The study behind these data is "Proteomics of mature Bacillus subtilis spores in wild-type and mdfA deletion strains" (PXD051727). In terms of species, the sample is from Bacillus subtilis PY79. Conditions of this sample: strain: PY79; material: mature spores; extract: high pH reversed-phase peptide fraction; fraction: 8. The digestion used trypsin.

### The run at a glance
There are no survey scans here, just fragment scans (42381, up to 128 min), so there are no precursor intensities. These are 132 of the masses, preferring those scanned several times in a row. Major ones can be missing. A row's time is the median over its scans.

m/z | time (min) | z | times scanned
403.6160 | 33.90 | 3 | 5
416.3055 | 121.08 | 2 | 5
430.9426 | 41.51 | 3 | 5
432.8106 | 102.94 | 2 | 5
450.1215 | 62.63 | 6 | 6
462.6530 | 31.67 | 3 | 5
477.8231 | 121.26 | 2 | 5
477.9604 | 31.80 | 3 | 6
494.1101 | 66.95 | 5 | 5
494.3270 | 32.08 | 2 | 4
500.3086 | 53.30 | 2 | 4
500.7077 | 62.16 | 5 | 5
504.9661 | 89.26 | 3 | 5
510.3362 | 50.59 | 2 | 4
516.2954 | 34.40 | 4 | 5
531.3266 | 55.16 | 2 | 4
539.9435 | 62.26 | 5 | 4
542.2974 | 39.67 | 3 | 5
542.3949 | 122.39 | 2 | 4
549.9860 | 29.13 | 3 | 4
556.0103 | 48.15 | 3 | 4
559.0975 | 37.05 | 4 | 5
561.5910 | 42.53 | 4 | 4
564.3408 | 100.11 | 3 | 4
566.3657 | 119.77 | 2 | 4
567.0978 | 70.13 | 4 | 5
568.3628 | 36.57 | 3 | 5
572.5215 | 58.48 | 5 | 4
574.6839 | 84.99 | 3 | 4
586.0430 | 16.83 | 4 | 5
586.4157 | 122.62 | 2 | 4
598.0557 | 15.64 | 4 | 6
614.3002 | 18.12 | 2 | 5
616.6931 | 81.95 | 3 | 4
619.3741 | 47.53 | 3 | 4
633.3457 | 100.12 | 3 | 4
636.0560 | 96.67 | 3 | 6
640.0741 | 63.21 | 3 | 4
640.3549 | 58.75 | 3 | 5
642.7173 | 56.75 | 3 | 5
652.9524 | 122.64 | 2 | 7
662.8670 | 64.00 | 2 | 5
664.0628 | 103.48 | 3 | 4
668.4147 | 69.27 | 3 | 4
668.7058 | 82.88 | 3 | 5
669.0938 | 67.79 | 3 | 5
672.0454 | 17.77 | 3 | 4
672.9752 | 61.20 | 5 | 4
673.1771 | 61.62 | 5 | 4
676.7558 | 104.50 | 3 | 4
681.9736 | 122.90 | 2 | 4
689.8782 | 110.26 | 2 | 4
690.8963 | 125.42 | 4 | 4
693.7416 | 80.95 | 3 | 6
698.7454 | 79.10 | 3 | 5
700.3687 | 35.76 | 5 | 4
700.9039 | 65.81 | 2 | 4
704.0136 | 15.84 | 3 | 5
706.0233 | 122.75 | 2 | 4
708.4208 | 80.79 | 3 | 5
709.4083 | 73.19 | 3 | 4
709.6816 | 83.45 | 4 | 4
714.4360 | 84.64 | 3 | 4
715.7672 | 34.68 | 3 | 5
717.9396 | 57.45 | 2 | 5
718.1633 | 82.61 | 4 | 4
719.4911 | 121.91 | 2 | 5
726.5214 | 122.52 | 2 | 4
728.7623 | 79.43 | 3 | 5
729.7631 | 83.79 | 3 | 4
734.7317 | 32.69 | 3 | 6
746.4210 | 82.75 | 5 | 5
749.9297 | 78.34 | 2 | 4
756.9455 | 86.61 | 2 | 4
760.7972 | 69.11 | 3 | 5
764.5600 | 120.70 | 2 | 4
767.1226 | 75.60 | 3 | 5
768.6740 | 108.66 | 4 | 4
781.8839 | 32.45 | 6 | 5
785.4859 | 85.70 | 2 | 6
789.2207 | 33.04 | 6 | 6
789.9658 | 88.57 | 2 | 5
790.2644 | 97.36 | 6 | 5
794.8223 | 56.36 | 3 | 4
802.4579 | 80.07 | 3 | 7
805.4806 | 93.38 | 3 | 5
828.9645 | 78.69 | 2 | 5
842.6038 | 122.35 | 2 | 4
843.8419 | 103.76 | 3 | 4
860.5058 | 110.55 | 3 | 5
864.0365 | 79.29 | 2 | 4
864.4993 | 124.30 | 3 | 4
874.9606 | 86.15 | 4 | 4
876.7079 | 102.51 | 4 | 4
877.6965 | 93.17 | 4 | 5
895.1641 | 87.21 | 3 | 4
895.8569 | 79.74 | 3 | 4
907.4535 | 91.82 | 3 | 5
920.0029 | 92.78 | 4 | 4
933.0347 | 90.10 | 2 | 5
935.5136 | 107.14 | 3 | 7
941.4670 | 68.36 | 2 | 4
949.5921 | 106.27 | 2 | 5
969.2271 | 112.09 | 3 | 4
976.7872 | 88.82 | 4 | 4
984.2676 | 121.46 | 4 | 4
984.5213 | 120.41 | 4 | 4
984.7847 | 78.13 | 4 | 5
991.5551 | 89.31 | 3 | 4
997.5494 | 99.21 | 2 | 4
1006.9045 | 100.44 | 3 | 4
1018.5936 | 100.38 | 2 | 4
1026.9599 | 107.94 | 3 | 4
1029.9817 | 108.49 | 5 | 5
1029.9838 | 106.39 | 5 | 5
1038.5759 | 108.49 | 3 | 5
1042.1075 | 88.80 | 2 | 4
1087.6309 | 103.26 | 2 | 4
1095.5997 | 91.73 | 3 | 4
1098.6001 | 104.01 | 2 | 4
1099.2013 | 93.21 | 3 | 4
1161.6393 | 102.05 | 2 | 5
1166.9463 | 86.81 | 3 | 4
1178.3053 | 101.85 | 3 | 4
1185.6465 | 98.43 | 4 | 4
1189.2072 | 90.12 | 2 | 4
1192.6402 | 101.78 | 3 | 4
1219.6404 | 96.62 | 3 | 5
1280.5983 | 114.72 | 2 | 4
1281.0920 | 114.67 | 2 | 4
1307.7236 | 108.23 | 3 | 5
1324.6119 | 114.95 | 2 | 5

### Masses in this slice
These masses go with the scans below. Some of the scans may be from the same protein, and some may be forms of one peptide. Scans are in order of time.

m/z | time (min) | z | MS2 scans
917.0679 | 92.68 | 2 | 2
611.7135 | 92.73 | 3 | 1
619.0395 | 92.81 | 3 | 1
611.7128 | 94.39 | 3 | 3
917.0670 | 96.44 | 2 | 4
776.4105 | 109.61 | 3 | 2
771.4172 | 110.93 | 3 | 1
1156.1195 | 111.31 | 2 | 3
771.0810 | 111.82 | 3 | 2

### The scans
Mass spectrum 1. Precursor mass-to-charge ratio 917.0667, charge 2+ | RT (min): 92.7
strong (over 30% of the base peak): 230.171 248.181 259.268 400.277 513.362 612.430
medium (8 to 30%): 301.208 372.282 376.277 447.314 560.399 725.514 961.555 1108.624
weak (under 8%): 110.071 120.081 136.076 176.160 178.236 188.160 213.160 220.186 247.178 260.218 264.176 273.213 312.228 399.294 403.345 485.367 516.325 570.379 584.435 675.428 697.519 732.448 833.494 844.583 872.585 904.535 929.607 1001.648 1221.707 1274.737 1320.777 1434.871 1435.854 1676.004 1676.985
Fragment ions: 513.362 (b3) | 400.277 (b2) | 612.430 (b4) | 230.171 (intact tag) | 301.208 (b1) | 560.399 (y3) | 376.277 (y1) | 725.514 (b5) | 372.282 (a2) | 1108.624 (y9) | 961.555 (y8) | 447.314 (y2) | 273.213 (a1) | 1221.707 (y10) | 485.367 (a3) | 833.494 (y6) | 872.585 (b6) | 732.448 (y5) | 1320.777 (y11) | 904.535 (y7) | 929.607 (b7) | 213.160 (int VI) | 584.435 (a4) | 675.428 (y4) | 697.519 (a5) | 120.081 (imm(F)) | 312.228 (int VIV)
Candidate: [TMT6plex]-AVIVIFGATGDLAK[TMT6plex], 0.99

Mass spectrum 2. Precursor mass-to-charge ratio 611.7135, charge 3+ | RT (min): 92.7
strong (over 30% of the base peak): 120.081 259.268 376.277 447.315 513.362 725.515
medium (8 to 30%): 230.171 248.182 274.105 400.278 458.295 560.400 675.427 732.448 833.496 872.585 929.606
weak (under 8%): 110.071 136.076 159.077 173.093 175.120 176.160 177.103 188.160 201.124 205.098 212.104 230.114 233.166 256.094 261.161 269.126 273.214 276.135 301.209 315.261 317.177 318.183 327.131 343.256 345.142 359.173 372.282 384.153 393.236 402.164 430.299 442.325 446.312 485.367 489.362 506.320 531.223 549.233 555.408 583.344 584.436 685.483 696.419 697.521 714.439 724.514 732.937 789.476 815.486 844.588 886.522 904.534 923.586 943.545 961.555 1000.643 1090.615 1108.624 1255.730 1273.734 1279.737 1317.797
Same neutral mass as scan 1, at another charge and at about the same time. The peaks in common include scan 1's y2, y3, y4, y5, y6, y7, y8 and y9.
Fragment ions: 725.515 (b5) | 447.315 (y2) | 513.362 (b3) | 376.277 (y1) | 120.081 (imm(F)) | 732.448 (y5) | 560.400 (y3) | 929.606 (b7) | 230.171 (intact tag) | 400.278 (b2) | 872.585 (b6) | 675.427 (y4) | 833.496 (y6) | 274.105 (int TGD) | 205.098 (int FG) | 961.555 (y8) | 301.209 (b1) | 943.545 (y8-H2O) | 1000.643 (b8) | 485.367 (a3) | 318.183 (int IFG) | 697.521 (a5) | 904.534 (y7) | 230.114 (int GAT) | 372.282 (a2) | 1108.624 (y9) | 212.104 (int GAT-H2O) | 844.588 (a6) | 173.093 (int AT) | 276.135 (int FGA) | 233.166 (int IF-CO) | 714.439 (y5-H2O) | 886.522 (y7-H2O) | 1090.615 (y9-H2O) | 159.077 (int TG) | 1255.730 (b11-H2O) | 273.214 (a1) | 1273.734 (b11) | 261.161 (int IF) | 177.103 (int FG-CO) | 256.094 (int TGD-H2O) | 815.486 (y6-H2O) | 345.142 (int ATGD)
Candidate: [TMT6plex]-AVIVIFGATGDLAK[TMT6plex], 0.99

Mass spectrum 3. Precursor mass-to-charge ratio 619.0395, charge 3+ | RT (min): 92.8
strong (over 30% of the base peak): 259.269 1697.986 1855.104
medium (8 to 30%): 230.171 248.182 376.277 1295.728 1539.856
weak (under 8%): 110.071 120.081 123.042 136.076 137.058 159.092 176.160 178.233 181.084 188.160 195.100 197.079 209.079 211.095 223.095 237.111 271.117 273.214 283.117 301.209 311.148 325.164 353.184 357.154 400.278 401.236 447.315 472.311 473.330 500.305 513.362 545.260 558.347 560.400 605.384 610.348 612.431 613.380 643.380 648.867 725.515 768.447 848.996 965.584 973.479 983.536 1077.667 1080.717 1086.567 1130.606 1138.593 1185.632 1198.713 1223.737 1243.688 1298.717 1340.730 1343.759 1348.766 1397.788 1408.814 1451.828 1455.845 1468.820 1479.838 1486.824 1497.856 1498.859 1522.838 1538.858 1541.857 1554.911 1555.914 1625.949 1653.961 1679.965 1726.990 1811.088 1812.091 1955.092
Fragment ions: 1855.104 (precursor) | 230.171 (intact tag) | 1295.728 (b11) | 376.277 (y1) | 1455.845 (y12) | 513.362 (b3) | 400.278 (b2) | 560.400 (y3) | 301.209 (b1) | 612.431 (b4) | 1243.688 (y10) | 1130.606 (y9) | 1555.914 (y13 isotope) | 120.081 (imm(F)) | 1554.911 (y13) | 983.536 (y8) | 273.214 (a1) | 725.515 (b5) | 447.315 (y2) | 1408.814 (b12) | 1479.838 (b13)
Candidate: [TMT6plex]-AVIVIFGATGDLAK[TMT6plex] with a sodium ion in place of a proton (+21.982 Da) (unlocalised), 0.40

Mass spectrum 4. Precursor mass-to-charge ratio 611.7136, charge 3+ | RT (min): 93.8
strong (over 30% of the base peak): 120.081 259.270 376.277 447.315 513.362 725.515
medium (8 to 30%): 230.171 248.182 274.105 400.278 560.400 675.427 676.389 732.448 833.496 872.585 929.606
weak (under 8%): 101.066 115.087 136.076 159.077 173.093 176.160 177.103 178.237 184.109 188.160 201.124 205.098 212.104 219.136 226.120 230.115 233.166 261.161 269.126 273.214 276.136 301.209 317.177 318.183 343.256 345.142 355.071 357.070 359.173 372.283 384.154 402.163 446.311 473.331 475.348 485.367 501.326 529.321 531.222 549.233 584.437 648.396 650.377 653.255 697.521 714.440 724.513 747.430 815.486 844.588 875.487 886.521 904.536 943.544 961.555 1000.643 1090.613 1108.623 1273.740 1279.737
Same neutral mass as scan 1, at another charge. The peaks in common include that scan's y2, y3, y4, y5, y6, y7, y8 and y9.
Fragment ions: 725.515 (b5) | 447.315 (y2) | 513.362 (b3) | 376.277 (y1) | 120.081 (imm(F)) | 732.448 (y5) | 560.400 (y3) | 929.606 (b7) | 872.585 (b6) | 400.278 (b2) | 230.171 (intact tag) | 675.427 (y4) | 833.496 (y6) | 274.105 (int TGD) | 205.098 (int FG) | 961.555 (y8) | 301.209 (b1) | 943.544 (y8-H2O) | 1000.643 (b8) | 318.183 (int IFG) | 1273.740 (b11) | 230.115 (int GAT) | 697.521 (a5) | 904.536 (y7) | 485.367 (a3) | 173.093 (int AT) | 372.283 (a2) | 212.104 (int GAT-H2O) | 276.136 (int FGA) | 1090.613 (y9-H2O) | 177.103 (int FG-CO) | 159.077 (int TG) | 844.588 (a6) | 233.166 (int IF-CO) | 886.521 (y7-H2O) | 714.440 (y5-H2O) | 261.161 (int IF) | 1108.623 (y9) | 345.142 (int ATGD) | 815.486 (y6-H2O) | 273.214 (a1)
Candidate: [TMT6plex]-AVIVIFGATGDLAK[TMT6plex], 0.99

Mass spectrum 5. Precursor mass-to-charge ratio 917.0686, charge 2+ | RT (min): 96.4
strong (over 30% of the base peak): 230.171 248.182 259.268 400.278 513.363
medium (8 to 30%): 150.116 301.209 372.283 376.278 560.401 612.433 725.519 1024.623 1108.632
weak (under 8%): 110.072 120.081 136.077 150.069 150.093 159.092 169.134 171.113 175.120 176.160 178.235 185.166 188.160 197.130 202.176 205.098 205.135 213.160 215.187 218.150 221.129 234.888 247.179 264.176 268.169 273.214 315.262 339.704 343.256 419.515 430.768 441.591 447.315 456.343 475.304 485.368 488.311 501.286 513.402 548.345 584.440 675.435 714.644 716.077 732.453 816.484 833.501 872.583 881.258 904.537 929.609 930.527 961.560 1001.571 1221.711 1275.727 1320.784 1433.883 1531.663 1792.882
Same neutral mass as scan 4, in a different charge state, but 3 min later. Recurring here: that scan's y2, y3, y4, y5, y6, y7, y8 and y9.
Fragment ions: 230.171 (intact tag) | 513.363 (b3) | 400.278 (b2) | 612.433 (b4) | 301.209 (b1) | 376.278 (y1) | 560.401 (y3) | 1108.632 (y9) | 725.519 (b5) | 372.283 (a2) | 961.560 (y8) | 447.315 (y2) | 273.214 (a1) | 1221.711 (y10) | 732.453 (y5) | 485.368 (a3) | 904.537 (y7) | 833.501 (y6) | 584.440 (a4) | 1320.784 (y11) | 1433.883 (y12) | 120.081 (imm(F)) | 929.609 (b7) | 872.583 (b6) | 675.435 (y4) | 816.484 (y6-NH3) | 185.166 (int VI-CO) | 213.160 (int VI) | 205.098 (int FG)
Candidate: [TMT6plex]-AVIVIFGATGDLAK[TMT6plex], 0.99

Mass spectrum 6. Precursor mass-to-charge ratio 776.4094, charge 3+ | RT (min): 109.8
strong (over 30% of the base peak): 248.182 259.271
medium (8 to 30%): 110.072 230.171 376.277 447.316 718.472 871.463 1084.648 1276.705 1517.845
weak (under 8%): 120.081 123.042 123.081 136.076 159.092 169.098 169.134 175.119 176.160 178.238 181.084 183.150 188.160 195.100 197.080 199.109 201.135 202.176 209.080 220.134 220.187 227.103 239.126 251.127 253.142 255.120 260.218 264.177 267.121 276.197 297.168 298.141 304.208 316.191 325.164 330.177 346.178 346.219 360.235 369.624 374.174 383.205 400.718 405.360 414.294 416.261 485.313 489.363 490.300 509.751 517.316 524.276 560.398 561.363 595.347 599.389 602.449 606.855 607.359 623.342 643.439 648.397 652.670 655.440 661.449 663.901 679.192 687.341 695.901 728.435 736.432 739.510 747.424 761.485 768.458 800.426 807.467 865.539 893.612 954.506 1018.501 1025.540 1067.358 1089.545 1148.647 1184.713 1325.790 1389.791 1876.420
Fragment ions: 230.171 (intact tag) | 447.316 (y2) | 376.277 (y1) | 871.463 (b5) | 718.472 (y5) | 800.426 (b4) | 120.081 (imm(F)) | 136.076 (imm(Y)) | 687.341 (b3) | 954.506 (b6-CH4SO) | 807.467 (b5-CH4SO) | 1018.501 (b6) | 736.432 (b4-CH4SO) | 1025.540 (b7-CH4SO) | 643.439 (y4-H2O) | 865.539 (y6) | 1089.545 (b7) | 661.449 (y4) | 623.342 (b3-CH4SO) | 560.398 (y3) | 524.276 (b2)
Candidate: [TMT6plex]-M[Oxidation]FYLAM[Oxidation]APEFFGTIAK[TMT6plex], 0.99

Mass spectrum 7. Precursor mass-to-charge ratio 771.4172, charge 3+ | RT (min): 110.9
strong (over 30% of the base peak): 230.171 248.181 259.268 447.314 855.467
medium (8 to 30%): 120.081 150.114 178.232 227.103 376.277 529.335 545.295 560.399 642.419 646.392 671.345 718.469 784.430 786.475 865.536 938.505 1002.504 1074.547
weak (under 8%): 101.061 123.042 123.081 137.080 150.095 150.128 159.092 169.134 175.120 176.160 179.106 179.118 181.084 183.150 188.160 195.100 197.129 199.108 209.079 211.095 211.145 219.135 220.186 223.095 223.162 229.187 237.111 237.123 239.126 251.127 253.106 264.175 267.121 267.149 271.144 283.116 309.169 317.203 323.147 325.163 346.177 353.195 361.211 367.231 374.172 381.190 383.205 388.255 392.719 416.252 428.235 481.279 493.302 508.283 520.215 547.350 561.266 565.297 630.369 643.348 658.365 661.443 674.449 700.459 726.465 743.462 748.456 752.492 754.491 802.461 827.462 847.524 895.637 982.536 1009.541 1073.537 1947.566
Fragment ions: 230.171 (intact tag) | 855.467 (b5) | 447.314 (y2) | 784.430 (b4) | 376.277 (y1) | 671.345 (b3) | 718.469 (y5) | 120.081 (imm(F)) | 1002.504 (b6) | 560.399 (y3) | 938.505 (b6-CH4SO) | 1074.547 (b7 isotope) | 865.536 (y6) | 1009.541 (b7-CH4SO) | 374.172 (int PEF) | 508.283 (b2) | 1073.537 (b7) | 847.524 (y6-H2O) | 643.348 (a3) | 700.459 (y5-H2O) | 661.443 (y4) | 361.211 (b1)
Candidate: [TMT6plex]-MFYLAM[Oxidation]APEFFGTIAK[TMT6plex] picked at isotope +1, 0.99

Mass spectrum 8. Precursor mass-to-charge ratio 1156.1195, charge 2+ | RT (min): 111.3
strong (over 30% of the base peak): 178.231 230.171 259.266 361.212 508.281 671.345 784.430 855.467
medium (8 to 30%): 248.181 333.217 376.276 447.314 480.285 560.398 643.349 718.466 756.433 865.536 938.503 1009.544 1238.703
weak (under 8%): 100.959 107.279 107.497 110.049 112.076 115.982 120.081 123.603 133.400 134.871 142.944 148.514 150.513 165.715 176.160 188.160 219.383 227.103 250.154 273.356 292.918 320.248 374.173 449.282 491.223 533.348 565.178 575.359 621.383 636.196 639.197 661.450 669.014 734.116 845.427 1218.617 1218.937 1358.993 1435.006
Relative to scan 6, this peptide measures about 15.98 Da lighter. Shared peaks include that scan's y1, y2, y3, y4, y5 and y6. Shifted by that mass: scan 6's b3 to 671.345, b4 to 784.430, b5 to 855.467.
Fragment ions: 671.345 (b3) | 508.281 (b2) | 784.430 (b4) | 855.467 (b5) | 361.212 (b1) | 230.171 (intact tag) | 938.503 (b6-CH4SO) | 643.349 (a3) | 447.314 (y2) | 376.276 (y1) | 333.217 (a1) | 1238.703 (y9) | 480.285 (a2) | 1009.544 (b7-CH4SO) | 718.466 (y5) | 865.536 (y6) | 560.398 (y3) | 756.433 (a4) | 227.103 (int PE) | 661.450 (y4) | 374.173 (int PEF) | 120.081 (imm(F))
Candidate: [TMT6plex]-MFYLAM[Oxidation]APEFFGTIAK[TMT6plex], 0.99

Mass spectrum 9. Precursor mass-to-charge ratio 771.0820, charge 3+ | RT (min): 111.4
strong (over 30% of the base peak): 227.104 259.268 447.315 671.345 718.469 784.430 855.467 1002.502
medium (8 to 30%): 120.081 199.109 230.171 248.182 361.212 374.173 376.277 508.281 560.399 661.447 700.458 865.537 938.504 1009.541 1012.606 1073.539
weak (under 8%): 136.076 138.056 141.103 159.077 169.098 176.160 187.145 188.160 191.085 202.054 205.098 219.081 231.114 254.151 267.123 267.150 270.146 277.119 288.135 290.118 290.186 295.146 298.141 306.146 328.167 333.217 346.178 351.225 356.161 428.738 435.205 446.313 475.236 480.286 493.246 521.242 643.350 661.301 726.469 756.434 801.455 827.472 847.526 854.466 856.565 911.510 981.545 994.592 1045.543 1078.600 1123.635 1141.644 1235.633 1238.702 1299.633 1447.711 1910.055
The same neutral mass as scan 8, in a different charge state and at about the same time. The peaks in common include scan 8's b5, y1, y2, y3, y4, y5, y6 and y9.
Fragment ions: 855.467 (b5) | 784.430 (b4) | 447.315 (y2) | 671.345 (b3) | 1002.502 (b6) | 718.469 (y5) | 227.104 (int PE) | 1073.539 (b7) | 376.277 (y1) | 938.504 (b6-CH4SO) | 508.281 (b2) | 865.537 (y6) | 560.399 (y3) | 230.171 (intact tag) | 374.173 (int PEF) | 120.081 (imm(F)) | 661.447 (y4) | 1009.541 (b7-CH4SO) | 199.109 (int PE-CO) | 361.212 (b1) | 700.458 (y5-H2O) | 1012.606 (y7) | 643.350 (a3) | 756.434 (a4) | 1238.702 (y9) | 847.526 (y6-H2O) | 1235.633 (b9-CH4SO) | 298.141 (int APE) | 267.150 (int FF-CO) | 219.081 (int AM[Oxidation]) | 480.286 (a2) | 827.472 (a5) | 288.135 (int FGT-H2O) | 994.592 (y7-H2O) | 521.242 (int PEFF) | 1299.633 (b9) | 169.098 (int AP) | 191.085 (int AM[Oxidation]-CO) | 333.217 (a1) | 295.146 (int FF) | 141.103 (int AP-CO) | 136.076 (imm(Y)) | 1141.644 (y8) | 1123.635 (y8-H2O) | 1045.543 (a7) | 290.118 (int AM[Oxidation]A) | 306.146 (int FGT) | 277.119 (int EF) | 205.098 (int FG) | 351.225 (y5-NH3++) | 356.161 (int PEF-H2O) | 159.077 (int GT)
Candidate: [TMT6plex]-MFYLAM[Oxidation]APEFFGTIAK[TMT6plex], 0.99

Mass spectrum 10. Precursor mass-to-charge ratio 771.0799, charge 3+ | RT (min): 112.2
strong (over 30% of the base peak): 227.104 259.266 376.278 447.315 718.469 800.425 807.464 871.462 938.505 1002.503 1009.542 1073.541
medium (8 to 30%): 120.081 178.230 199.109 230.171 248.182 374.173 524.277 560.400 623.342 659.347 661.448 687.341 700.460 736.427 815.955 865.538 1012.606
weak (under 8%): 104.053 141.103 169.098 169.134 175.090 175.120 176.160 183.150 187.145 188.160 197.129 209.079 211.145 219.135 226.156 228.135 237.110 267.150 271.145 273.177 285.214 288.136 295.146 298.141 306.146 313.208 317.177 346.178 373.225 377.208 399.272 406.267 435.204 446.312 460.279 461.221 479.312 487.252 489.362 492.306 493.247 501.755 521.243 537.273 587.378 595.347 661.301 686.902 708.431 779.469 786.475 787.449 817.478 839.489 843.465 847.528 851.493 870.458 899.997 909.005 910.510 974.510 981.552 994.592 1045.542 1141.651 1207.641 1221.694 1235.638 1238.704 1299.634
Same precursor as scan 9. A modification may sit on another residue here, which would move the fragments between the two sites. Recurring here: that scan's y2, y3, y4, y5, y6, y7, y8 and y9.
Fragment ions: 871.462 (b5) | 447.315 (y2) | 807.464 (b5-CH4SO) | 800.425 (b4) | 1073.541 (b7) | 1002.503 (b6) | 718.469 (y5) | 227.104 (int PE) | 938.505 (b6-CH4SO) | 376.278 (y1) | 1009.542 (b7-CH4SO) | 230.171 (intact tag) | 687.341 (b3) | 736.427 (b4-CH4SO) | 120.081 (imm(F)) | 560.400 (y3) | 374.173 (int PEF) | 865.538 (y6) | 199.109 (int PE-CO) | 623.342 (b3-CH4SO) | 700.460 (y5-H2O) | 661.448 (y4) | 659.347 (a3) | 1012.606 (y7) | 524.277 (b2) | 104.053 (imm(M)) | 847.528 (y6-H2O) | 1238.704 (y9) | 298.141 (int APE) | 267.150 (int FF-CO) | 1299.634 (b9) | 1235.638 (b9-CH4SO) | 377.208 (b1) | 460.279 (b2-CH4SO) | 974.510 (a6) | 1045.542 (a7) | 994.592 (y7-H2O) | 288.136 (int FGT-H2O) | 843.465 (a5) | 169.098 (int AP) | 295.146 (int FF) | 521.243 (int PEFF) | 306.146 (int FGT) | 141.103 (int AP-CO) | 1141.651 (y8)
Candidate: [TMT6plex]-M[Oxidation]FYLAMAPEFFGTIAK[TMT6plex], 0.99

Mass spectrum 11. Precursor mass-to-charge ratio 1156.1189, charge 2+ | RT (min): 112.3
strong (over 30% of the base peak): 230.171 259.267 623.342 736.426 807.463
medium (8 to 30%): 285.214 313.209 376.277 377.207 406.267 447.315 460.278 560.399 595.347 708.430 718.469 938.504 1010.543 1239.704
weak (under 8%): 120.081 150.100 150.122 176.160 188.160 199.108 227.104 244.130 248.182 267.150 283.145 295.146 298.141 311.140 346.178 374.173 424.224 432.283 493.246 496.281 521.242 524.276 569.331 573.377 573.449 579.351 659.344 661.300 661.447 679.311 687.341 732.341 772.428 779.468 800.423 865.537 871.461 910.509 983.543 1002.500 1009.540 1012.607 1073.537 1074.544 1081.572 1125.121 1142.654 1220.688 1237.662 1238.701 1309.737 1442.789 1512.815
The same neutral mass as scan 9, in a different charge state. A modification may sit on another residue here, which would move the fragments between the two sites. Recurring here: scan 9's y1, y2, y3, y4, y5, y6, y7 and y9.
Fragment ions: 807.463 (b5-CH4SO) | 230.171 (intact tag) | 623.342 (b3-CH4SO) | 736.426 (b4-CH4SO) | 460.278 (b2-CH4SO) | 376.277 (y1) | 938.504 (b6-CH4SO) | 447.315 (y2) | 718.469 (y5) | 560.399 (y3) | 377.207 (b1) | 871.461 (b5) | 865.537 (y6) | 374.173 (int PEF) | 1238.701 (y9) | 687.341 (b3) | 1009.540 (b7-CH4SO) | 1012.607 (y7) | 800.423 (b4) | 661.447 (y4) | 524.276 (b2) | 1309.737 (y10) | 120.081 (imm(F)) | 659.344 (a3) | 1002.500 (b6) | 496.281 (a2) | 521.242 (int PEFF) | 298.141 (int APE) | 1220.688 (y9-H2O) | 679.311 (int PEFFGT) | 772.428 (a4) | 424.224 (int FYL) | 1073.537 (b7)
Candidate: [TMT6plex]-M[Oxidation]FYLAMAPEFFGTIAK[TMT6plex], 0.99

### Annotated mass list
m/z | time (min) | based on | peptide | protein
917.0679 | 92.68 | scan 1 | [TMT6plex]-AVIVIFGATGDLAK[TMT6plex] | zwf
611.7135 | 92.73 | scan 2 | [TMT6plex]-AVIVIFGATGDLAK[TMT6plex] | zwf
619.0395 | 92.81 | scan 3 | [TMT6plex]-AVIVIFGATGDLAK[TMT6plex] with a sodium ion in place of a proton (+21.982 Da) (unlocalised) (only a guess) | zwf, if the peptide is right
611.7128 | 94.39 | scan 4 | [TMT6plex]-AVIVIFGATGDLAK[TMT6plex] | zwf
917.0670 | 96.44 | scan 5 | [TMT6plex]-AVIVIFGATGDLAK[TMT6plex] | zwf
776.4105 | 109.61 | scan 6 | [TMT6plex]-M[Oxidation]FYLAM[Oxidation]APEFFGTIAK[TMT6plex] | zwf
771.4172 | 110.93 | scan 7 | [TMT6plex]-MFYLAM[Oxidation]APEFFGTIAK[TMT6plex] picked at isotope +1 | zwf
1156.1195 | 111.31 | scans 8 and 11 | [TMT6plex]-M[Oxidation]FYLAMAPEFFGTIAK[TMT6plex] | zwf
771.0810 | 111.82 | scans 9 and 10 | [TMT6plex]-M[Oxidation]FYLAMAPEFFGTIAK[TMT6plex] | zwf

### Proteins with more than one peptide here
- Scans 1, 2, 4, 5, 6, 7, 8, 9, 10 and 11: 2 peptides of Glucose-6-phosphate 1-dehydrogenase (zwf, P54547). These scans cover residues 9-22 and 114-129 of its 489 residues. Scan 3 may belong here too.